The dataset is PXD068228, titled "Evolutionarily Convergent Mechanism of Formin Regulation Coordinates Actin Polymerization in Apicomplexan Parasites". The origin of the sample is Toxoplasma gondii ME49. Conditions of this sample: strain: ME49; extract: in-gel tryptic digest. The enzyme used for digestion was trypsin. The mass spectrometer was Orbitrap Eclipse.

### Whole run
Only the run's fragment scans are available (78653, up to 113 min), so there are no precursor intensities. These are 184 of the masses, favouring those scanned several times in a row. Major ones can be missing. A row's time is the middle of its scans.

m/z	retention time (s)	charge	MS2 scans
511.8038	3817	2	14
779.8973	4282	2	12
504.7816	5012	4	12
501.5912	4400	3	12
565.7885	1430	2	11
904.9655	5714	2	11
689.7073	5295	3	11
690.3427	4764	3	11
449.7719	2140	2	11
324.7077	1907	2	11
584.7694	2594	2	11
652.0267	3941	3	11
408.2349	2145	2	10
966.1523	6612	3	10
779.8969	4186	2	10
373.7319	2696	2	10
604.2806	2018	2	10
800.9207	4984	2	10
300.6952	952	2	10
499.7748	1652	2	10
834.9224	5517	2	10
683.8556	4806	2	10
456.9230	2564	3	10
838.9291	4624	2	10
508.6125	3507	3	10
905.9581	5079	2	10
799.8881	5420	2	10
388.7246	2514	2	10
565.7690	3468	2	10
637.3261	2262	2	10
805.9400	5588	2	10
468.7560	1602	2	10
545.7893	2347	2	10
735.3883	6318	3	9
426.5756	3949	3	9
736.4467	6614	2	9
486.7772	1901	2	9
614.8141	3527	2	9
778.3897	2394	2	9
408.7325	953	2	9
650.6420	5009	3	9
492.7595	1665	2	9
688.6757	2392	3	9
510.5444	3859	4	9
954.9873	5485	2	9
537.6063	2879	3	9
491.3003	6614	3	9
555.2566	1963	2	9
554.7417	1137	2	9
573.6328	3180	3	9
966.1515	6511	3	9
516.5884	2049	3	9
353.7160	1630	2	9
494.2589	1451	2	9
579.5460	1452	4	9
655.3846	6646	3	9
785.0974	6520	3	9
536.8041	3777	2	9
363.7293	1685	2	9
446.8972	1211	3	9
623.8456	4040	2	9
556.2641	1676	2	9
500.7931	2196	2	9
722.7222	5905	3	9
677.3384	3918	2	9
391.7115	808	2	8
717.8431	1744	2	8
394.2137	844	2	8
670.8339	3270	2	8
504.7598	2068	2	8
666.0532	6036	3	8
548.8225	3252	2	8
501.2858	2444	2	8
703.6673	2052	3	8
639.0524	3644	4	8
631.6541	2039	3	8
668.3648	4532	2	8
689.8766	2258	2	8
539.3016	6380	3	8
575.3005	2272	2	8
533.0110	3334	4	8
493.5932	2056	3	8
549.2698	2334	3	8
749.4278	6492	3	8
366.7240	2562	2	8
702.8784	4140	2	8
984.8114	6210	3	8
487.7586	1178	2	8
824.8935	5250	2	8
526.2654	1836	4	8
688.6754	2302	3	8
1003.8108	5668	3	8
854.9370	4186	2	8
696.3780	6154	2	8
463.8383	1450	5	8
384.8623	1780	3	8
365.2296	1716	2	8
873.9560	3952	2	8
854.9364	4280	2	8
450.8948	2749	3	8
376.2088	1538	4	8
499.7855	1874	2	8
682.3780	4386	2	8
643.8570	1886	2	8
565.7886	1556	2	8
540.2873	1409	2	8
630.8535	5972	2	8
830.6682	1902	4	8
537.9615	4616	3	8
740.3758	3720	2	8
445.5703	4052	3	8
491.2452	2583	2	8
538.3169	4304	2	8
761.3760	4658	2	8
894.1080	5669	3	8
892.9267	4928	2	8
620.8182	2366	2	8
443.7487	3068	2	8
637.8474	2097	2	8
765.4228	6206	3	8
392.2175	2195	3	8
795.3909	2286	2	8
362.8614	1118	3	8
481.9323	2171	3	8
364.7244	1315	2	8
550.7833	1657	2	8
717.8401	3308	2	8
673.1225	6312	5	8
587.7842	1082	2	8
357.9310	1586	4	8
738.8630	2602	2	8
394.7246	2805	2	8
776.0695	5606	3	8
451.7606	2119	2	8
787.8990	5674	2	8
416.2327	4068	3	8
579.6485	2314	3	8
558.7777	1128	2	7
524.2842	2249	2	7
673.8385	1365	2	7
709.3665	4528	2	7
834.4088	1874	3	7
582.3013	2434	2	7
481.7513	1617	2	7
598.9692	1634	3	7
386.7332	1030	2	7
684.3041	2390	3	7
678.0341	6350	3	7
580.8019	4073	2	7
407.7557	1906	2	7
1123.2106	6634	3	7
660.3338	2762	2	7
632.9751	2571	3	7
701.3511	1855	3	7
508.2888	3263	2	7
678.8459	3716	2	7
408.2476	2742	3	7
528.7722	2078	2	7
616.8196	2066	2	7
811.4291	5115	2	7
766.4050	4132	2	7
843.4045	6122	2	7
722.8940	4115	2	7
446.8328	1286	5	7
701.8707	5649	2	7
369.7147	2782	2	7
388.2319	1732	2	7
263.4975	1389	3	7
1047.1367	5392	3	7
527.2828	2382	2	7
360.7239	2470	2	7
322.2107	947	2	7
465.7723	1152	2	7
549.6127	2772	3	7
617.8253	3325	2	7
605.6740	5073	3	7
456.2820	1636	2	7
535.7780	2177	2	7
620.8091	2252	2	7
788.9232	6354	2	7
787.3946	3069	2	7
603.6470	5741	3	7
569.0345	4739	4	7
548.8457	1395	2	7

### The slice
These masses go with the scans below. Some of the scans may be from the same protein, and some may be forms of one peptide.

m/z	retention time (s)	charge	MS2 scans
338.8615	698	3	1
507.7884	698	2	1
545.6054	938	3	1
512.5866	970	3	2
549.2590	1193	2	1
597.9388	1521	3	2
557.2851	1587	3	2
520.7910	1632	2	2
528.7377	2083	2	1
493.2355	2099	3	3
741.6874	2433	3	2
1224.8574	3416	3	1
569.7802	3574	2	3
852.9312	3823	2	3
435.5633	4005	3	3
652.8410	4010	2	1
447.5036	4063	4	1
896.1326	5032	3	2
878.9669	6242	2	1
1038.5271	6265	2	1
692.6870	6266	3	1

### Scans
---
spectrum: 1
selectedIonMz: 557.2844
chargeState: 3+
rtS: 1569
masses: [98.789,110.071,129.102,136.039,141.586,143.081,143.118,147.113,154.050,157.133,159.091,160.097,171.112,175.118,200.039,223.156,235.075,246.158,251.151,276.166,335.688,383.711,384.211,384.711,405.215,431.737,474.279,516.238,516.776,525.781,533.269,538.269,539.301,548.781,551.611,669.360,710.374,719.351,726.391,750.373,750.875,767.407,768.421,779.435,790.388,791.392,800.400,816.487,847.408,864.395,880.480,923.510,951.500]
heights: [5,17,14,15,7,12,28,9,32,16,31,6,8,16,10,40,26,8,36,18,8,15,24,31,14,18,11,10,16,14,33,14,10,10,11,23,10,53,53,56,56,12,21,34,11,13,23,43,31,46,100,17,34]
Ions assigned: {"y1+ +R": 175.118, "y2+ +T": 276.166, "y3+ +E": 405.215, "y4+ +Q": 533.269, "y5+ +W": 719.351, "y6+ +A": 790.388, "y7+ +G": 847.408, "y14++": 750.373, "b2+ +AV": 171.112, "b7+": 669.360, "b8+ +G": 726.391, "b10+ +PG": 880.480, "b11+ +A": 951.500, "y4-NH3+": 516.238, "y15-NH3++": 791.392, "b10-H2O++": 431.737, "a2+": 143.118, "a11+": 923.510, "p-NH3+++": 551.611, "immonium W": 159.091, "immonium W M+1": 160.097, "y14++ M+1": 750.875}
Best match: AVSRPTGGPGAWQETR
Confidence: firm
Competing matches: none
From: Corepressor complex CRC230 (CRC230, S8EVD3)

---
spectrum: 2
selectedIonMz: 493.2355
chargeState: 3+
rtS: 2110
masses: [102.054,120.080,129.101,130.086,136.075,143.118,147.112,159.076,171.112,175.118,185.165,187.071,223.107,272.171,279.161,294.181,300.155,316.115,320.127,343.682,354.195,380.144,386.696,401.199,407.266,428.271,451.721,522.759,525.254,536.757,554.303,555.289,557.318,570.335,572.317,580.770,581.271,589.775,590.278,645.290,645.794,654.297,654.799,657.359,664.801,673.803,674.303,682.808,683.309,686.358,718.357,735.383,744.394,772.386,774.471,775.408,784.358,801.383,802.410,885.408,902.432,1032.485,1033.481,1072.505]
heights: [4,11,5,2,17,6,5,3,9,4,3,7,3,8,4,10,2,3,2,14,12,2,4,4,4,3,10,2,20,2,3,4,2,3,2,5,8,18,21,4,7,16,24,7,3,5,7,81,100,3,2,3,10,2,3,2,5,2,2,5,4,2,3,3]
Ions assigned: {"y1+ +R": 175.118, "y2+ +P": 272.171, "y3+ +R": 428.271, "y4+ +E": 557.318, "y4++": 279.161, "y5+ +E": 686.358, "y5++": 343.682, "y6+ +D": 801.383, "y6++": 401.199, "y7+ +T": 902.432, "y7++": 451.721, "y8++ +F": 525.254, "y9++ +E": 589.775, "y10++ +E": 654.297, "y11++ +G": 682.808, "b2+ +LG": 171.112, "b3+ +E": 300.155, "y6-NH3+": 784.358, "y7-NH3+": 885.408, "y9-H2O++": 580.770, "y10-H2O++": 645.290, "y11-H2O++": 673.803, "a2+": 143.118, "internal GE-CO": 159.076, "internal GE": 187.071, "internal GEE": 316.115, "immonium E": 102.054, "immonium F": 120.080, "y9++ M+1": 590.278, "y10++ M+1": 654.799, "y11-H2O++ M+1": 674.303, "y11++ M+1": 683.309}
Best match: LGEEFTDEERPR
Confidence: firm
Competing matches: none
From: Corepressor complex CRC230 (CRC230, S8EVD3)
Another precursor seems to contribute: KRAESYSSYIFK/3 at m/z 493.59, with y1+ 147.112, y2+ 294.181, y3+ 407.266, b5+ 572.317, y5+ 657.359, b6+ 735.383, y6+ 744.394, b9+ 1072.505

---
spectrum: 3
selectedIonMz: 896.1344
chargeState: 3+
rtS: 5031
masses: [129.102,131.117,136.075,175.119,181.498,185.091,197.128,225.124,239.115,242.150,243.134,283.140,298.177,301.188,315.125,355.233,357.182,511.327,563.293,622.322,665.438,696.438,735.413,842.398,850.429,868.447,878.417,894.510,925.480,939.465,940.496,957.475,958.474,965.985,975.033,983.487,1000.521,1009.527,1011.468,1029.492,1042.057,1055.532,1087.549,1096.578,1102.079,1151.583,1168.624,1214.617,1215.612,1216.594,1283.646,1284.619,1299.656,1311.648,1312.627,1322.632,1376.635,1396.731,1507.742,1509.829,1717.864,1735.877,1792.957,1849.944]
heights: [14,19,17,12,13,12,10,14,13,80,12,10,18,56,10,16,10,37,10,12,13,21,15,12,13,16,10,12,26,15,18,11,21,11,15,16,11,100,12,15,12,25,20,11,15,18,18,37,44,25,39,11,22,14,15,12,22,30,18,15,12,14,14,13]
Ions assigned: {"y3+ +PGK": 301.188, "y5+ +PL": 511.327, "y7+ +GK": 696.438, "y9+ +ED": 940.496, "y10+ +D": 1055.532, "y11+ +L": 1168.624, "y12+ +D": 1283.646, "y13+ +L": 1396.731, "y14+ +L": 1509.829, "y16+ +PE": 1735.877, "y16++": 868.447, "y17+ +G": 1792.957, "y18+ +G": 1849.944, "y18++": 925.480, "y20++ +PA": 1009.527, "y23++ +GGA": 1102.079, "b2+ +LQ": 242.150, "b3+ +L": 355.233, "y1-H2O+": 129.102, "y11-NH3+": 1151.583, "y20-H2O++": 1000.521, "y25-NH3++": 1214.617, "b2-NH3+": 225.124, "internal LE": 243.134, "internal GGAP": 283.140}
Best match: LQLEGGAPAGGPELLDLDEDGKPLPGK
Confidence: firm
Competing matches: none
From: Corepressor complex CRC230 (CRC230, S8EVD3)

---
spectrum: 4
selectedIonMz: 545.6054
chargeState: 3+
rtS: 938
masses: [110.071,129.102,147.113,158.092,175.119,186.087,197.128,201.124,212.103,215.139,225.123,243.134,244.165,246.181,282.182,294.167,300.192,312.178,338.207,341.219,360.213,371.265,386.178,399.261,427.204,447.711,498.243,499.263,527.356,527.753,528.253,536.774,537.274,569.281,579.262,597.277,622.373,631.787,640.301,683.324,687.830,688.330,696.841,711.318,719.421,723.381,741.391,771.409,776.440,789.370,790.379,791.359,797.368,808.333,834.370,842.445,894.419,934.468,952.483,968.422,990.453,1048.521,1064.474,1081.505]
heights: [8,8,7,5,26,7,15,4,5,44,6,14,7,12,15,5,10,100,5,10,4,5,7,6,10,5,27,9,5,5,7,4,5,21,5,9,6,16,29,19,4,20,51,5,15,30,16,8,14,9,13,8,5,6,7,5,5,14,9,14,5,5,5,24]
Ions assigned: {"y1+ +R": 175.119, "y2+ +H": 312.178, "y3+ +D": 427.204, "y4+ +A": 498.243, "y5+ +A": 569.281, "y6+ +N": 683.324, "y7+ +N": 797.368, "y8+ +P": 894.419, "y8++": 447.711, "y11++ +NRD": 640.301, "y12++ +I": 696.841, "b2+ +EL": 243.134, "b6+": 741.391, "b8+ +PN": 952.483, "y1-NH3+": 158.092, "y2-H2O+": 294.167, "y11-NH3++": 631.787, "y12-H2O++": 687.830, "y12-NH3++": 688.330, "b2-H2O+": 225.123, "b3-H2O+": 338.207, "b6-H2O+": 723.381, "b8-H2O+": 934.468, "b9-H2O+": 1048.521, "a2+": 215.139, "internal NA": 186.087, "internal PN": 212.103, "internal LIN": 341.219, "internal NRD": 386.178, "internal INRD": 499.263, "immonium H": 110.071}
Best match: ELINRDPNNAADHR
Confidence: firm
Competing matches: none
From: Corepressor complex CRC230 (CRC230, S8EVD3)

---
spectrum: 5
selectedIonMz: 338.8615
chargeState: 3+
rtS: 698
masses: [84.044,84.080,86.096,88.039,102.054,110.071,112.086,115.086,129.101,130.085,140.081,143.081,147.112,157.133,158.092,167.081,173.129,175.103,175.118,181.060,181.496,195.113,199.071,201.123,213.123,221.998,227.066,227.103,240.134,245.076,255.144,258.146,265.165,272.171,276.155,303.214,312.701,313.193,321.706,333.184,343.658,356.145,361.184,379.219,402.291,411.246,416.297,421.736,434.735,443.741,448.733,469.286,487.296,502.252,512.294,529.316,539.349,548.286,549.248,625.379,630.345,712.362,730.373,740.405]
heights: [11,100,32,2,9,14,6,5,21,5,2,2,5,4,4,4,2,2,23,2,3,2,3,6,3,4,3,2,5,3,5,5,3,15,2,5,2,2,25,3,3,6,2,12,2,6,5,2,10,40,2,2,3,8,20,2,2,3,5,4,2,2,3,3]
Ions assigned: {"y1+ +R": 175.118, "y2+ +P": 272.171, "y4+ +TR": 529.316, "y4++": 265.165, "y5++ +L": 321.706, "y6++ +D": 379.219, "y7++ +E": 443.741, "b2+ +KE": 258.146, "y1-NH3+": 158.092, "y2-NH3+": 255.144, "y3-NH3+": 411.246, "y4-NH3+": 512.294, "y5-NH3+": 625.379, "y5-H2O++": 312.701, "y5-NH3++": 313.193, "y6-NH3+": 740.405, "y7-H2O++": 434.735, "b2-H2O+": 240.134, "b3-NH3+": 356.145, "p-NH3+++": 333.184, "internal ED-H2O": 227.066, "internal ED": 245.076, "immonium E-H2O": 84.044, "immonium K-NH3": 84.080, "immonium L/I": 86.096, "immonium D": 88.039, "immonium E": 102.054, "immonium R-NH3": 112.086}
Best match: KEDLTRPR
Confidence: firm
Competing matches: none
From: Corepressor complex CRC230 (CRC230, S8EVD3)

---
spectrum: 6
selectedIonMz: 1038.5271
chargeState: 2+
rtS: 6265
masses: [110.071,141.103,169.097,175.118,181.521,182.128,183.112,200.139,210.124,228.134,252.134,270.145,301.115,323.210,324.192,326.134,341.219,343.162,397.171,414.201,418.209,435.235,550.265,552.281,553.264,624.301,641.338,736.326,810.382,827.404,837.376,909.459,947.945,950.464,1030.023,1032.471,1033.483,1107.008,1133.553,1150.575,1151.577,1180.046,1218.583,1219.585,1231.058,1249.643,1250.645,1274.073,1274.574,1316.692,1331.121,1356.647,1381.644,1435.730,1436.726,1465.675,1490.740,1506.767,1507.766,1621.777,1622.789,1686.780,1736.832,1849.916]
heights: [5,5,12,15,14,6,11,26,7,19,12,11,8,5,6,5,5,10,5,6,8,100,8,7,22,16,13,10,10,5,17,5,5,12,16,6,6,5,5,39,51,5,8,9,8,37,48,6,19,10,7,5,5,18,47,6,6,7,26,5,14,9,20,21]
Ions assigned: {"y1+ +R": 175.118, "y3+ +PY": 435.235, "y4+ +D": 550.265, "y6+ +GE": 736.326, "y7+ +T": 837.376, "y8+ +L": 950.464, "y10+ +LS": 1150.575, "y11+ +V": 1249.643, "y12+ +W": 1435.730, "y13+ +A": 1506.767, "y14+ +D": 1621.777, "b2+ +QV": 228.134, "b3+ +L": 341.219, "b7+": 827.404, "y3-NH3+": 418.209, "y10-NH3+": 1133.553, "b2-H2O+": 210.124, "b3-H2O+": 323.210, "b3-NH3+": 324.192, "b5-H2O+": 552.281, "b5-NH3+": 553.264, "b6-NH3+": 624.301, "b7-NH3+": 810.382, "b8-NH3+": 909.459, "a2+": 200.139, "p-NH3++": 1030.023, "internal NDA": 301.115, "internal LND": 343.162, "internal LNDA": 414.201, "y10+ M+1": 1151.577, "y11+ M+1": 1250.645}
Best match: QVLNDAWVLSLTGEDPYR
Confidence: firm
Competing matches: none
From: Corepressor complex CRC230 (CRC230, S8EVD3)

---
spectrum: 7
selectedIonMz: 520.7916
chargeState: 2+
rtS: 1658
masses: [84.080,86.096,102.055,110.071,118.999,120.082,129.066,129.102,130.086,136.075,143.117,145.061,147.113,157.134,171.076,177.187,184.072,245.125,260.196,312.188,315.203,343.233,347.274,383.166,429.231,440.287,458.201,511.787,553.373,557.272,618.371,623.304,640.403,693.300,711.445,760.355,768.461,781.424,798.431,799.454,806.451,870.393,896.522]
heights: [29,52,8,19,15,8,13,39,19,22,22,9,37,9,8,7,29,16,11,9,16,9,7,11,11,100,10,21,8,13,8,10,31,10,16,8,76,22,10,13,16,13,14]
Ions assigned: {"y1+ +K": 147.113, "y3+ +PV": 343.233, "y4+ +P": 440.287, "y5+ +L": 553.373, "y6+ +S": 640.403, "y7+ +A": 711.445, "y8+ +G": 768.461, "y10+ +GA": 896.522, "b2+ +GS": 145.061, "y1-H2O+": 129.102, "y1-NH3+": 130.086, "y6-NH3++": 312.188, "b3-H2O+": 184.072, "b6-H2O+": 383.166, "p-H2O++": 511.787, "internal GA": 129.066, "immonium K-NH3": 84.080, "immonium L/I": 86.096}
Best match: GSGAGASLPPVK
Confidence: firm
Competing matches: none
From: Corepressor complex CRC230 (CRC230, S8EVD3)

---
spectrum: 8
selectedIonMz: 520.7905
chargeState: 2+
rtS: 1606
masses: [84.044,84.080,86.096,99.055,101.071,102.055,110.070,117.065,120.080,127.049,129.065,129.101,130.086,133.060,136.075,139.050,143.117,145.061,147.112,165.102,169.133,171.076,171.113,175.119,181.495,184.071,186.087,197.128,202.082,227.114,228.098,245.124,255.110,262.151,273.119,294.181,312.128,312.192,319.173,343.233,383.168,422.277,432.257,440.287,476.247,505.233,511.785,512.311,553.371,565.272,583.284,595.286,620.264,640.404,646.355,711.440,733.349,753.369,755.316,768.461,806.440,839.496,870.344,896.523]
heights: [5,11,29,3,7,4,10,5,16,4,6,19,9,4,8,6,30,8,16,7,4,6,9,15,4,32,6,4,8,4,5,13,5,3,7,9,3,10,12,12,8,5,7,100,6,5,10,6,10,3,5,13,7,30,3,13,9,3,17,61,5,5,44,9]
The same precursor as scan 7. Shared peaks include scan 7's y1+, y3+, y4+, y5+, y6+, y7+, y8+ and y10+.
Ions assigned: {"y1+ +K": 147.112, "y3+ +PV": 343.233, "y4+ +P": 440.287, "y5+ +L": 553.371, "y6+ +S": 640.404, "y7+ +A": 711.440, "y8+ +G": 768.461, "y9+ +A": 839.496, "y10+ +G": 896.523, "b2+ +GS": 145.061, "b3+ +G": 202.082, "b4+ +A": 273.119, "y1-H2O+": 129.101, "y1-NH3+": 130.086, "y4-H2O+": 422.277, "y6-NH3++": 312.192, "b2-H2O+": 127.049, "b3-H2O+": 184.071, "b4-H2O+": 255.110, "b5-H2O+": 312.128, "b6-H2O+": 383.168, "b8-H2O+": 583.284, "a2+": 117.065, "a4+": 245.124, "p-H2O++": 511.785, "internal GA-CO": 101.071, "internal GA": 129.065, "internal PV-CO": 169.133, "internal GAG": 186.087, "internal PV": 197.128, "internal PPV": 294.181, "immonium K-NH3": 84.080, "immonium L/I": 86.096}
Best match: GSGAGASLPPVK
Confidence: firm
Competing matches: none
From: Corepressor complex CRC230 (CRC230, S8EVD3)

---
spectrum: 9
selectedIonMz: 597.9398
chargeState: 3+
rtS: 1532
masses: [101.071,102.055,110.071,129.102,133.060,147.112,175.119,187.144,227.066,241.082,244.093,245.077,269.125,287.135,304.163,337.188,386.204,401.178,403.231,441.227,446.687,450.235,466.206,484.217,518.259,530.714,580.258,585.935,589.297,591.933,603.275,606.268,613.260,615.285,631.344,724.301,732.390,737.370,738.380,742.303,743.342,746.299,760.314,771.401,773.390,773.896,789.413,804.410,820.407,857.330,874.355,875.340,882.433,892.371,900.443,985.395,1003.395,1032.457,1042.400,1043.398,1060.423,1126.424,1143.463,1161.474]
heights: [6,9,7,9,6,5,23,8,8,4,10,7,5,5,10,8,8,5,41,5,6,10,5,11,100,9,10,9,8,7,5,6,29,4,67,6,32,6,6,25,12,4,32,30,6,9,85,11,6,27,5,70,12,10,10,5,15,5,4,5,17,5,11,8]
Ions assigned: {"y1+ +R": 175.119, "y2+ +E": 304.163, "y3+ +V": 403.231, "y4+ +D": 518.259, "y5+ +L": 631.344, "y6+ +T": 732.390, "y7+ +G": 789.413, "b2+ +ED": 245.077, "b3+ +R": 401.178, "b6+ +TEE": 760.314, "b7+ +D": 875.340, "b8+ +Q": 1003.395, "b9+ +G": 1060.423, "b9++": 530.714, "b10+ +T": 1161.474, "y2-NH3+": 287.135, "y3-NH3+": 386.204, "y7-H2O+": 771.401, "y8-NH3+": 900.443, "y8-H2O++": 450.235, "b2-H2O+": 227.066, "b4-H2O+": 484.217, "b5-H2O+": 613.260, "b6-H2O+": 742.303, "b7-H2O+": 857.330, "b8-H2O+": 985.395, "b9-NH3+": 1043.398, "b10-H2O+": 1143.463, "a1+": 102.055, "p-H2O+++": 591.933, "internal DQ": 244.093, "immonium Q": 101.071}
Best match: EDRTEEDQGTLDVER
Confidence: firm
Competing matches: none
From: Corepressor complex CRC230 (CRC230, S8EVD3)

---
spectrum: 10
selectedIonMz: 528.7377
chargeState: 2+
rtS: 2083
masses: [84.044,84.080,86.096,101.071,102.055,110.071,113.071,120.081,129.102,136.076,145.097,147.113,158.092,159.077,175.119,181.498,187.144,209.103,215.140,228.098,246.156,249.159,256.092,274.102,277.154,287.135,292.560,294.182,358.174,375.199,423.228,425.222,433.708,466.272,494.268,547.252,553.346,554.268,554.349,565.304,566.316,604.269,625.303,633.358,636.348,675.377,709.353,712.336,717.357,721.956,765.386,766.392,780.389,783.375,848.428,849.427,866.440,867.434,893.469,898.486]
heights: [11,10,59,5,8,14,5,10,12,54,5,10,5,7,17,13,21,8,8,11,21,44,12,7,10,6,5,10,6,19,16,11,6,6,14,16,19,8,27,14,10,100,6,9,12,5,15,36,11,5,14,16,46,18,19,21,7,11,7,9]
Ions assigned: {"y1+ +K": 147.113, "y2+ +F": 294.182, "y3+ +M": 425.222, "y4+ +E": 554.268, "y5+ +A": 625.303, "y6+ +S": 712.336, "y7+ +A": 783.375, "b3+ +DGT": 274.102, "y1-H2O+": 129.102, "y2-NH3+": 277.154, "y8-H2O++": 433.708, "b3-H2O+": 256.092, "immonium E-H2O": 84.044, "immonium K-NH3": 84.080, "immonium E": 102.055, "immonium F": 120.081}
Best match: DGTASAEMFK
Confidence: firm
Competing matches: none
From: Corepressor complex CRC230 (CRC230, S8EVD3)
Another precursor seems to contribute: TLAHAAAETLGGDEAR/3 at m/z 528.27, with y1+ 175.119, b2+ 215.140, y2+ 246.156, y3+ 375.199, y5+ 547.252, y6+ 604.269, b7+ 636.348, y7+ 717.357, b8+ 765.386, b9+ 866.440

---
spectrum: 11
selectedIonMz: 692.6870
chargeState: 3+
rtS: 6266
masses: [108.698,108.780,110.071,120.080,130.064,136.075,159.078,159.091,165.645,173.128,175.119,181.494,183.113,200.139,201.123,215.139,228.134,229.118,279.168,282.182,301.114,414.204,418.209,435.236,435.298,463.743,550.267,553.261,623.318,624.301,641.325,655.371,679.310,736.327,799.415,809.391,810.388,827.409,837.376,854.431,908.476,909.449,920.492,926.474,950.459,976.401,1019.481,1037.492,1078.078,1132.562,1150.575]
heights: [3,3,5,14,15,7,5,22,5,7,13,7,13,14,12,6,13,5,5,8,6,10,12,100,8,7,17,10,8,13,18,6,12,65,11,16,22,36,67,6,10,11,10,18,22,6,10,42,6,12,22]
The same neutral mass as scan 6, in a different charge state and at about the same time. Shared peaks include scan 6's b7+, y1+, y3+, y4+, y6+, y7+, y8+ and y10+.
Ions assigned: {"y1+ +R": 175.119, "y3+ +PY": 435.236, "y4+ +D": 550.267, "y5+ +E": 679.310, "y6+ +G": 736.327, "y7+ +T": 837.376, "y8+ +L": 950.459, "y9+ +S": 1037.492, "y10+ +L": 1150.575, "b2+ +QV": 228.134, "b6+": 641.325, "b7+ +W": 827.409, "b8+ +V": 926.474, "y3-NH3+": 418.209, "y9-H2O+": 1019.481, "y10-H2O+": 1132.562, "b5-NH3+": 553.261, "b6-H2O+": 623.318, "b6-NH3+": 624.301, "b7-H2O+": 809.391, "b8-NH3+": 909.449, "a2+": 200.139, "a7+": 799.415, "internal TG": 159.078, "internal LS-CO": 173.128, "internal LS-H2O": 183.113, "internal LS": 201.123, "internal LT": 215.139, "internal NDA": 301.114, "immonium Y": 136.075, "immonium W": 159.091}
Best match: QVLNDAWVLSLTGEDPYR
Confidence: firm
Competing matches: none
From: Corepressor complex CRC230 (CRC230, S8EVD3)

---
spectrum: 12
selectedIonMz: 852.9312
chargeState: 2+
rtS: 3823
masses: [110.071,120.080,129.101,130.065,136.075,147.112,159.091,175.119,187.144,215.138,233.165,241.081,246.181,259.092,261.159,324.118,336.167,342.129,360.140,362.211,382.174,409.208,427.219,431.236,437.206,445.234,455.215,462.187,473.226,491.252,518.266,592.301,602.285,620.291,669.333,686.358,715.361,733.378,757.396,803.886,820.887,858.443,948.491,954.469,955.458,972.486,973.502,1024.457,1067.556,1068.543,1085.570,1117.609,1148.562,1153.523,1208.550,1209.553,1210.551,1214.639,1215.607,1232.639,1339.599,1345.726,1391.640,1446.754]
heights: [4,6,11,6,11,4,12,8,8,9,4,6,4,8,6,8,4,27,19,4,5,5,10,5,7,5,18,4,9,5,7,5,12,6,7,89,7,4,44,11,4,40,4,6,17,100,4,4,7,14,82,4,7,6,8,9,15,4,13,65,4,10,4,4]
Ions assigned: {"y1+ +R": 175.119, "y4+ +GAQ": 431.236, "y5+ +S": 518.266, "y7+ +PA": 686.358, "y8+ +A": 757.396, "y9+ +T": 858.443, "y10+ +N": 972.486, "y11+ +L": 1085.570, "y12+ +F": 1232.639, "y13+ +L": 1345.726, "b2+ +EE": 259.092, "b3+ +T": 360.140, "b4+ +L": 473.226, "b5+ +F": 620.291, "b6+ +L": 733.378, "y7-NH3+": 669.333, "y10-H2O+": 954.469, "y10-NH3+": 955.458, "y11-H2O+": 1067.556, "y11-NH3+": 1068.543, "y12-NH3+": 1215.607, "b2-H2O+": 241.081, "b3-H2O+": 342.129, "b4-H2O+": 455.215, "b5-H2O+": 602.285, "b6-H2O+": 715.361, "a5+": 592.301, "internal TL-CO": 187.144, "internal TL": 215.138, "internal LF-CO": 233.165, "internal LF": 261.159, "internal ETLF": 491.252, "immonium F": 120.080}
Best match: EETLFLNTAPASGAQR
Confidence: firm
Competing matches: none
From: Corepressor complex CRC230 (CRC230, S8EVD3)

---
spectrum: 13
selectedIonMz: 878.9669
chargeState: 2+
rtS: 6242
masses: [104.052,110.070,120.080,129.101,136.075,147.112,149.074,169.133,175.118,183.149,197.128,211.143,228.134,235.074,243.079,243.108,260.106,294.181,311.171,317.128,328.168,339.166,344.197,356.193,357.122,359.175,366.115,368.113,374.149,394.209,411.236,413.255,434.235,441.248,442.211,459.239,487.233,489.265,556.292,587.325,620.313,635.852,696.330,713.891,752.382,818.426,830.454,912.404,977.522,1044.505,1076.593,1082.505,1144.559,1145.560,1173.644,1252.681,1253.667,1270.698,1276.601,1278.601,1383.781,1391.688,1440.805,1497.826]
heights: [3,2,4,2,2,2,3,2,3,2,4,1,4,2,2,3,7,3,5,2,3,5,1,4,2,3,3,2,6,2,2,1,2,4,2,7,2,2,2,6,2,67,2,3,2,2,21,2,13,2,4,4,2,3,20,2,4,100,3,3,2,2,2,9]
Ions assigned: {"y1+ +R": 175.118, "y4+ +TSA": 434.235, "y5+ +W": 620.313, "y7+ +PL": 830.454, "y8+ +F": 977.522, "y8++": 489.265, "y9+ +V": 1076.593, "y10+ +P": 1173.644, "y10++": 587.325, "y11+ +P": 1270.698, "y11++": 635.852, "y12+ +L": 1383.781, "y13+ +G": 1440.805, "y14+ +G": 1497.826, "b2+ +MQ": 260.106, "b3+ +G": 317.128, "b4+ +G": 374.149, "b5+ +L": 487.233, "y11-H2O+": 1252.681, "y11-NH3+": 1253.667, "b2-NH3+": 243.079, "b4-NH3+": 357.122, "a5+": 459.239, "internal PV-CO": 169.133, "internal LP-CO": 183.149, "internal PV": 197.128, "internal LP": 211.143, "internal GGL": 228.134, "internal QGG": 243.108, "internal PPV": 294.181, "internal PVF": 344.197, "internal QGGL": 356.193, "internal PPVF": 441.248, "immonium M": 104.052, "immonium F": 120.080}
Best match: MQGGLPPVFPLWTSAR
Confidence: firm
Competing matches: none
From: Corepressor complex CRC230 (CRC230, S8EVD3)

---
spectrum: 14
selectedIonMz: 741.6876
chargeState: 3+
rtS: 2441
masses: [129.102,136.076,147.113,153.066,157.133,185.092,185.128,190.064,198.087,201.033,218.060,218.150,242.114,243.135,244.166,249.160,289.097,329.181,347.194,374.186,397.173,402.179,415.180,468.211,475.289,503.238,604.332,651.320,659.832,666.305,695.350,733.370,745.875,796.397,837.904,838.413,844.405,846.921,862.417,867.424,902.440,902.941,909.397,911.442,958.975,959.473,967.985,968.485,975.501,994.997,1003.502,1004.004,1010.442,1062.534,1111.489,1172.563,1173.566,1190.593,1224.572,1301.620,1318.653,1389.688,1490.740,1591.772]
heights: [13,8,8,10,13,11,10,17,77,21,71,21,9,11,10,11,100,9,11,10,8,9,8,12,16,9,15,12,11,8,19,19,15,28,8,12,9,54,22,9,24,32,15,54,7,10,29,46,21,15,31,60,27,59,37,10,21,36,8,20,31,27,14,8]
Ions assigned: {"y1+ +K": 147.113, "y2+ +A": 218.150, "y3+ +E": 347.194, "y4+ +K": 475.289, "y5+ +E": 604.332, "y6+ +E": 733.370, "y7+ +E": 862.417, "y8+ +L": 975.501, "y9+ +S": 1062.534, "y10+ +Q": 1190.593, "y11+ +Q": 1318.653, "y11++": 659.832, "y12+ +A": 1389.688, "y12++": 695.350, "y13+ +T": 1490.740, "y13++": 745.875, "y14+ +T": 1591.772, "y14++": 796.397, "y15++ +T": 846.921, "y16++ +E": 911.442, "y17++ +L": 967.985, "y18++ +A": 1003.502, "b2+ +GC[Carbamidomethyl]": 218.060, "b3+ +A": 289.097, "b4+ +L": 402.179, "y1-H2O+": 129.102, "y3-H2O+": 329.181, "y7-H2O+": 844.405, "y10-NH3+": 1173.566, "y11-NH3+": 1301.620, "y11-NH3++": 651.320, "y15-NH3++": 838.413, "y16-H2O++": 902.440, "y17-H2O++": 958.975, "y17-NH3++": 959.473, "y18-NH3++": 994.997, "a2+": 190.064, "a4+": 374.186, "internal AL-CO": 157.133, "internal AL": 185.128, "internal LE": 243.135, "y16-H2O++ M+1": 902.941, "y17++ M+1": 968.485, "y18++ M+1": 1004.004}
Best match: GC[Carbamidomethyl]ALETTTAQQSLEEEKEAK
Confidence: firm
Competing matches: none
From: Corepressor complex CRC230 (CRC230, S8EVD3)
Another precursor seems to contribute: TGTLTTNEMTC[Carbamidomethyl]VR/2 at m/z 742.35, with y5+ 666.305, y7+ 909.397, y8+ 1010.442, y9+ 1111.489, y10+ 1224.572

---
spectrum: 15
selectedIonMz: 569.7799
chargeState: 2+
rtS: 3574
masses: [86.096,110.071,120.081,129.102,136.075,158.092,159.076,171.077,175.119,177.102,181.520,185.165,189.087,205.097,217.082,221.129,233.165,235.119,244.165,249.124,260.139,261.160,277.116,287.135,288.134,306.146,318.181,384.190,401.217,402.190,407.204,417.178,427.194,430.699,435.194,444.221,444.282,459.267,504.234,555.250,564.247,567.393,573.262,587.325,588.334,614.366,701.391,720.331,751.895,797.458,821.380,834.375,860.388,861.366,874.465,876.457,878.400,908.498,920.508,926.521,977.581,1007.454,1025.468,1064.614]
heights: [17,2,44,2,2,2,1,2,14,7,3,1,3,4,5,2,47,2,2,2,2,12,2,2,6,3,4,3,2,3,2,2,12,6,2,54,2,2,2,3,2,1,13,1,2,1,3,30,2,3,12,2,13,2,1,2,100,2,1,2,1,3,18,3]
Ions assigned: {"y1+ +R": 175.119, "y4+ +PGD": 444.221, "y5+ +E": 573.262, "y5++": 287.135, "y6+ +F": 720.331, "y7+ +T": 821.380, "y8+ +G": 878.400, "y9+ +F": 1025.468, "b2+ +LF": 261.160, "b3+ +G": 318.181, "y1-NH3+": 158.092, "y4-NH3+": 427.194, "y5-H2O+": 555.250, "y7-H2O++": 402.190, "y8-H2O+": 860.388, "y8-NH3+": 861.366, "y8-H2O++": 430.699, "y9-H2O+": 1007.454, "y9-H2O++": 504.234, "b4-H2O+": 401.217, "a2+": 233.165, "internal GT": 159.076, "internal FG-CO": 177.102, "internal FG": 205.097, "internal TF-CO": 221.129, "internal TF": 249.124, "internal FE": 277.116, "internal FGT-H2O": 288.134, "internal FGT": 306.146, "immonium L/I": 86.096, "immonium F": 120.081}
Best match: LFGTFEPGDR
Confidence: firm
Competing matches: none
From: Corepressor complex CRC230 (CRC230, S8EVD3)

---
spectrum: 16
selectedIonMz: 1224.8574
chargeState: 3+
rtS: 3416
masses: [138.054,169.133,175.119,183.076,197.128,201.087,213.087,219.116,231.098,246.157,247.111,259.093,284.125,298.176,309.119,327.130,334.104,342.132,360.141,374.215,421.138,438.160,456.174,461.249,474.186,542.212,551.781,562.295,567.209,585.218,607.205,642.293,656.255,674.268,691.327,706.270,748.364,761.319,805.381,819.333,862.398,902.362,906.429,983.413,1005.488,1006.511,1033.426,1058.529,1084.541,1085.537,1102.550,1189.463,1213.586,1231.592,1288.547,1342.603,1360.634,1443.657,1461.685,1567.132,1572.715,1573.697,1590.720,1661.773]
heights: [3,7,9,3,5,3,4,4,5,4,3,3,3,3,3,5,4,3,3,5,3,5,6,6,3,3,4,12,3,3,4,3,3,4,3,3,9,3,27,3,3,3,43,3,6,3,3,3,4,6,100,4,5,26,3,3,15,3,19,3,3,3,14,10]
Ions assigned: {"y1+ +R": 175.119, "y2+ +A": 246.157, "y4+ +GA": 374.215, "y5+ +S": 461.249, "y6+ +T": 562.295, "y8+ +GE": 748.364, "y9+ +G": 805.381, "y10+ +T": 906.429, "y11+ +V": 1005.488, "y12+ +P": 1102.550, "y12++": 551.781, "y13+ +E": 1231.592, "y14+ +E": 1360.634, "y15+ +T": 1461.685, "y16+ +E": 1590.720, "y17+ +A": 1661.773, "b2+ +EA": 201.087, "b5+ +GSE": 474.186, "b7+ +EA": 674.268, "y12-H2O+": 1084.541, "y12-NH3+": 1085.537, "y13-H2O+": 1213.586, "y15-H2O+": 1443.657, "y16-H2O+": 1572.715, "y16-NH3+": 1573.697, "b2-H2O+": 183.076, "b4-H2O+": 327.130, "b5-H2O+": 456.174, "b6-H2O+": 585.218, "b7-H2O+": 656.255, "b14-H2O+": 1189.463, "b15-H2O+": 1288.547, "internal PV-CO": 169.133, "internal PV": 197.128, "internal ET-H2O": 213.087, "internal M[Oxidation]V-CO": 219.116, "internal ET": 231.098, "internal M[Oxidation]V": 247.111, "internal EE": 259.093, "internal PVT": 298.176, "internal ETE-H2O": 342.132, "internal ETE": 360.141, "internal SGEM[Oxidation]": 421.138}
Best match: EAGSEEASGTGGSSVADSGEM[Oxidation]VAETEEPVTGGETSGAAR
Confidence: firm
Competing matches: none
From: Corepressor complex CRC230 (CRC230, S8EVD3)

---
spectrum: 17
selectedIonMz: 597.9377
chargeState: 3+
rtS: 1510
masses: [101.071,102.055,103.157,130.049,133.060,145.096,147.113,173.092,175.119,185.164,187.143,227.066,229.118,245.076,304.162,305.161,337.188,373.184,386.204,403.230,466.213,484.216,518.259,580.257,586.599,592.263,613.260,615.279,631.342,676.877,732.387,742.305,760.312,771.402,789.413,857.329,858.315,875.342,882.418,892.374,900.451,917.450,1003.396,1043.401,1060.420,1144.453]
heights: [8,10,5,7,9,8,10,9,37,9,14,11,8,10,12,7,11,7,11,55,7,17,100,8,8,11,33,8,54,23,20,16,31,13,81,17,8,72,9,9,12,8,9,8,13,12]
Same precursor as scan 9 and at about the same time. Recurring here: that scan's b9+, y1+, y2+, y3+, y4+, y5+, y6+ and y7+.
Ions assigned: {"y1+ +R": 175.119, "y2+ +E": 304.162, "y3+ +V": 403.230, "y4+ +D": 518.259, "y5+ +L": 631.342, "y6+ +T": 732.387, "y7+ +G": 789.413, "b2+ +ED": 245.076, "b6+": 760.312, "b7+ +D": 875.342, "b8+ +Q": 1003.396, "b9+ +G": 1060.420, "y3-NH3+": 386.204, "y7-H2O+": 771.402, "y8-NH3+": 900.451, "b2-H2O+": 227.066, "b4-H2O+": 484.216, "b5-H2O+": 613.260, "b6-H2O+": 742.305, "b7-H2O+": 857.329, "b7-NH3+": 858.315, "b9-NH3+": 1043.401, "b10-NH3+": 1144.453, "a1+": 102.055, "a3+": 373.184, "p-NH3+++": 592.263, "internal LD": 229.118, "immonium Q": 101.071}
Best match: EDRTEEDQGTLDVER
Confidence: firm
Competing matches: none
From: Corepressor complex CRC230 (CRC230, S8EVD3)

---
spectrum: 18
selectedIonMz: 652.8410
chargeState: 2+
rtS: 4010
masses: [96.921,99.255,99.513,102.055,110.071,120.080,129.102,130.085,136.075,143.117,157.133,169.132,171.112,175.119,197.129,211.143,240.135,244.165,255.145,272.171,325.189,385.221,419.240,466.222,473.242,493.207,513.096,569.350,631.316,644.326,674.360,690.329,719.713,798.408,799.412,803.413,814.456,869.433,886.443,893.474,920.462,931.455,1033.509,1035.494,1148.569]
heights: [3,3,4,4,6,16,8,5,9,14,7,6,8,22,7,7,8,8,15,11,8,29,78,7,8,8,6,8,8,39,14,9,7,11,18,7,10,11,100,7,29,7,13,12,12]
Ions assigned: {"y1+ +R": 175.119, "y2+ +P": 272.171, "y3+ +F": 419.240, "y5+ +PD": 631.316, "y8+ +AAF": 920.462, "y9+ +D": 1035.494, "y10+ +L": 1148.569, "b3+ +RLD": 385.221, "b6+ +AAF": 674.360, "b8+ +PD": 886.443, "b9+ +F": 1033.509, "y2-NH3+": 255.145, "p-NH3++": 644.326, "immonium F": 120.080}
Best match: RLDAAFPDFPR
Confidence: firm
Competing matches: none
From: Corepressor complex CRC230 (CRC230, S8EVD3)

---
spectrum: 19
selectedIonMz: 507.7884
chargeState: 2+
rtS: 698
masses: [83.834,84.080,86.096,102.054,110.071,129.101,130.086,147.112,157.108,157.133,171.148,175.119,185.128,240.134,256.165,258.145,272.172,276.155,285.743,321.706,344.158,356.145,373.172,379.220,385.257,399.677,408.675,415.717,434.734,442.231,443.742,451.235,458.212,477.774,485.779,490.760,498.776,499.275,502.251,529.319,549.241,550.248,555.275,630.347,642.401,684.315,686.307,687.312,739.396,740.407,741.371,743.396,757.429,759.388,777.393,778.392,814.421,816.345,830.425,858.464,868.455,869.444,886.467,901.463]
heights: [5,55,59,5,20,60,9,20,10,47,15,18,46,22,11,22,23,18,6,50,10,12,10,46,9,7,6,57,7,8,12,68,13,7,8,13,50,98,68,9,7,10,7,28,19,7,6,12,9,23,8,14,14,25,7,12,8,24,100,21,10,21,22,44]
Same neutral mass as scan 5, in a different charge state and at about the same time. Shared peaks include that scan's b2+, y1+, y2+, y4+, y5++, y6++ and y7++.
Ions assigned: {"y1+ +R": 175.119, "y2+ +P": 272.172, "y4+ +TR": 529.319, "y5+ +L": 642.401, "y5++": 321.706, "y6+ +D": 757.429, "y6++": 379.220, "y7+ +E": 886.467, "y7++": 443.742, "b2+ +KE": 258.145, "b3+ +D": 373.172, "b6+ +LTR": 743.396, "y1-H2O+": 157.108, "y6-NH3+": 740.407, "y7-H2O+": 868.455, "y7-NH3+": 869.444, "y7-H2O++": 434.734, "b2-H2O+": 240.134, "b3-NH3+": 356.145, "p-H2O++": 498.776, "p-NH3++": 499.275, "immonium K-NH3": 84.080, "immonium L/I": 86.096, "immonium E": 102.054}
Best match: KEDLTRPR
Confidence: firm
Competing matches: none
From: Corepressor complex CRC230 (CRC230, S8EVD3)
Another precursor seems to contribute: LAAEKPEEK/2 at m/z 507.78, with y1+ 147.112, b2+ 185.128, b3+ 256.165, y2+ 276.155, y4+ 502.251, y5+ 630.347, b7+ 739.396, y6+ 759.388, y7+ 830.425, y8+ 901.463

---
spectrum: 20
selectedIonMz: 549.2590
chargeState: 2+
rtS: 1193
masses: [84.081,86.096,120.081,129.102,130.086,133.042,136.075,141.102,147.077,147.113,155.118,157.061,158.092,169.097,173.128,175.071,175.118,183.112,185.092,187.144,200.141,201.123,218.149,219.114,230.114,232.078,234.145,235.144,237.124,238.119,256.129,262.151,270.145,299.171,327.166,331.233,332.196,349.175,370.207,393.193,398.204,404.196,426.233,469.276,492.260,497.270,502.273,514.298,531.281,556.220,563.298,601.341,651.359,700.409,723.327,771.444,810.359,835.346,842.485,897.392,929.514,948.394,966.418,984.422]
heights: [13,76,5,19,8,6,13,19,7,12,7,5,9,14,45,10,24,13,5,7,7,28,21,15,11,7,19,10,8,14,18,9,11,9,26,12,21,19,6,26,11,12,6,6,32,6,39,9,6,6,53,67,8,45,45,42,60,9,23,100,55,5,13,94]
Ions assigned: {"y1+ +R": 175.118, "y2+ +S": 262.151, "y3+ +M": 393.193, "y4+ +V": 492.260, "y5+ +A": 563.298, "y6+ +C[Carbamidomethyl]": 723.327, "y7+ +S": 810.359, "y8+ +S": 897.392, "y9+ +S": 984.422, "b2+ +LS": 201.123, "y1-NH3+": 158.092, "y9-H2O+": 966.418, "b2-H2O+": 183.112, "b3-H2O+": 270.145, "a2+": 173.128, "internal SS-CO": 147.077, "internal SS-H2O": 157.061, "internal SS": 175.071, "immonium L/I": 86.096, "immonium C(cam)": 133.042}
Best match: LSSSC[Carbamidomethyl]AVMSR
Confidence: firm
Competing matches: none
From: Corepressor complex CRC230 (CRC230, S8EVD3)

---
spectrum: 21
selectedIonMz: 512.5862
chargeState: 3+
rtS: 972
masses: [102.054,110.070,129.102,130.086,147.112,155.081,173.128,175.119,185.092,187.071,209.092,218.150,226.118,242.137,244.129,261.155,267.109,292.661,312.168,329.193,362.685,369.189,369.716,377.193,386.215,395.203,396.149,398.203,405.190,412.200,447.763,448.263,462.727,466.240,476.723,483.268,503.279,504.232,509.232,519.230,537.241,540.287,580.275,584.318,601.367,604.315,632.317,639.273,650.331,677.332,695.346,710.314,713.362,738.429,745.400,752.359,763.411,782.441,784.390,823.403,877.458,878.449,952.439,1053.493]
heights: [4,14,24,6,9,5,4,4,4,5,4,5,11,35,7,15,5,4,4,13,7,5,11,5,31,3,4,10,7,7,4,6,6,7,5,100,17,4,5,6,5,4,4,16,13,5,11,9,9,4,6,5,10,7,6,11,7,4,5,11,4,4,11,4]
Ions assigned: {"y1+ +R": 175.119, "y3+ +PG": 329.193, "y4+ +G": 386.215, "y5+ +P": 483.268, "y5++": 242.137, "y6+ +T": 584.318, "y6++": 292.661, "y7+ +E": 713.362, "y8+ +A": 784.390, "b2+ +DK": 244.129, "b5+ +HEE": 639.273, "b6+ +L": 752.359, "b7+ +A": 823.403, "b7++": 412.200, "b8+ +E": 952.439, "b8++": 476.723, "b9+ +T": 1053.493, "y3-NH3+": 312.168, "y4-NH3+": 369.189, "y5-NH3+": 466.240, "y7-H2O+": 695.346, "b2-H2O+": 226.118, "internal PG": 155.081, "internal HE": 267.109, "internal KHE-H2O": 377.193, "internal KHE": 395.203, "internal HEE": 396.149, "internal HEEL": 509.232, "immonium E": 102.054, "immonium H": 110.070}
Best match: DKHEELAETPGPGR
Confidence: firm
Competing matches: none
From: Corepressor complex CRC230 (CRC230, S8EVD3)

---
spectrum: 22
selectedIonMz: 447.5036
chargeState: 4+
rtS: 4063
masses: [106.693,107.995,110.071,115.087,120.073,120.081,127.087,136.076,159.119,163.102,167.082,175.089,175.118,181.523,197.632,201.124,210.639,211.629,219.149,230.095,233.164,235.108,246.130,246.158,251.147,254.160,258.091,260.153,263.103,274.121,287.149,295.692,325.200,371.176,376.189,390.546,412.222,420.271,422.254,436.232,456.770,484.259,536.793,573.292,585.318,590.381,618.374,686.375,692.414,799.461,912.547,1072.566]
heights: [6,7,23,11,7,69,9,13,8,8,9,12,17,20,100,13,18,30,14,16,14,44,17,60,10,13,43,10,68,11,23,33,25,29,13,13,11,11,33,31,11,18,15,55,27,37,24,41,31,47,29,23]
Ions assigned: {"y1+ +R": 175.118, "y4+ +GGF": 436.232, "y5+ +H": 573.292, "y5++": 287.149, "y6+ +I": 686.375, "y7+ +L": 799.461, "y8+ +L": 912.547, "y8++": 456.770, "y9+ +C[Carbamidomethyl]": 1072.566, "y9++": 536.793, "y10++ +P": 585.318, "y10+++": 390.546, "b3+ +APR": 325.200, "b3++": 163.102, "b4+ +P": 422.254, "b4++": 211.629, "b5++ +P": 260.153, "b6+ +V": 618.374, "b5-H2O++": 251.147, "a6+": 590.381, "internal PC[Carbamidomethyl]-CO": 230.095, "internal C[Carbamidomethyl]L-CO": 246.130, "internal PR": 254.160, "internal PC[Carbamidomethyl]": 258.091, "internal C[Carbamidomethyl]L": 274.121, "internal PC[Carbamidomethyl]L": 371.176, "internal PC[Carbamidomethyl]LL": 484.259, "immonium H": 110.071, "immonium F": 120.081}
Best match: APRPPVPC[Carbamidomethyl]LLIHGGFR
Confidence: firm
Competing matches: none
From: Corepressor complex CRC230 (CRC230, S8EVD3)

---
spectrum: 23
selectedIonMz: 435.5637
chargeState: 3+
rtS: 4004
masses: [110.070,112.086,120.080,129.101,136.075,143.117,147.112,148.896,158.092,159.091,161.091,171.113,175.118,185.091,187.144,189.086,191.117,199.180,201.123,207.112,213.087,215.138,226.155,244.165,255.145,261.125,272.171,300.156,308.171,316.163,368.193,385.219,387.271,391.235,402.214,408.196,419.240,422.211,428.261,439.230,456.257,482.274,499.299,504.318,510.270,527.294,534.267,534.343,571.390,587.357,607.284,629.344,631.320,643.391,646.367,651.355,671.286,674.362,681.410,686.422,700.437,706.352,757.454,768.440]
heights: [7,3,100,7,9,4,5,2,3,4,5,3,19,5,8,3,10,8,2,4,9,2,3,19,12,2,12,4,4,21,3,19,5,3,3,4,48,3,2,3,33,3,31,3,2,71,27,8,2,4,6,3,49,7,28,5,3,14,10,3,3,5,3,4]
The same neutral mass as scan 18, at another charge and at about the same time. The peaks in common include that scan's b3+, b6+, y1+, y2+, y3+ and y5+.
Ions assigned: {"y1+ +R": 175.118, "y2+ +P": 272.171, "y3+ +F": 419.240, "y4+ +D": 534.267, "y5+ +P": 631.320, "y5++": 316.163, "b3+ +RLD": 385.219, "b4+ +A": 456.257, "b5+ +A": 527.294, "b6+ +F": 674.362, "y1-NH3+": 158.092, "y2-NH3+": 255.145, "y3-NH3+": 402.214, "b3-NH3+": 368.193, "b4-NH3+": 439.230, "b5-NH3+": 510.270, "a4+": 428.261, "a5+": 499.299, "a6+": 646.367, "internal PD-CO": 185.091, "internal PD": 213.087, "internal LDA": 300.156, "immonium R-NH3": 112.086, "immonium F": 120.080}
Best match: RLDAAFPDFPR
Confidence: firm
Competing matches: none
From: Corepressor complex CRC230 (CRC230, S8EVD3)

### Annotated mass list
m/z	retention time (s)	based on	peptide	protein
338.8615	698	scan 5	KEDLTRPR	CRC230
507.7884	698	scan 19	KEDLTRPR	CRC230
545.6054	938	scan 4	ELINRDPNNAADHR	CRC230
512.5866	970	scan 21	DKHEELAETPGPGR	CRC230
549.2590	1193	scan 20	LSSSC[Carbamidomethyl]AVMSR	CRC230
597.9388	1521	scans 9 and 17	EDRTEEDQGTLDVER	CRC230
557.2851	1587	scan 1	AVSRPTGGPGAWQETR	CRC230
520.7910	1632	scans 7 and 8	GSGAGASLPPVK	CRC230
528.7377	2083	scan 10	DGTASAEMFK	CRC230
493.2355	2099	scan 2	LGEEFTDEERPR	CRC230
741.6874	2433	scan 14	GC[Carbamidomethyl]ALETTTAQQSLEEEKEAK	CRC230
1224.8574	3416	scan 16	EAGSEEASGTGGSSVADSGEM[Oxidation]VAETEEPVTGGETSGAAR	CRC230
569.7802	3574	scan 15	LFGTFEPGDR	CRC230
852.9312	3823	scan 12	EETLFLNTAPASGAQR	CRC230
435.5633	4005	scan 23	RLDAAFPDFPR	CRC230
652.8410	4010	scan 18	RLDAAFPDFPR	CRC230
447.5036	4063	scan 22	APRPPVPC[Carbamidomethyl]LLIHGGFR	CRC230
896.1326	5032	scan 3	LQLEGGAPAGGPELLDLDEDGKPLPGK	CRC230
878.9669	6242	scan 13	MQGGLPPVFPLWTSAR	CRC230
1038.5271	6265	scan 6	QVLNDAWVLSLTGEDPYR	CRC230
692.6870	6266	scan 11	QVLNDAWVLSLTGEDPYR	CRC230

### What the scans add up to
- Scans 1, 2, 3, 4, 5, 6, 7, 8, 9, 10, 11, 12, 13, 14, 15, 16, 17, 18, 19, 20, 21, 22 and 23: 18 peptides of Corepressor complex CRC230 (CRC230, S8EVD3). These scans cover residues 990-1005, 1008-1025, 1148-1157, 1175-1184, 1220-1233, 1284-1299, 1325-1359, 1442-1457, 1515-1534, 1546-1559, 1628-1638, 1656-1665, 1746-1757, 1779-1790, 1793-1808, 1821-1835 and 1843-1881 of its 1916 residues.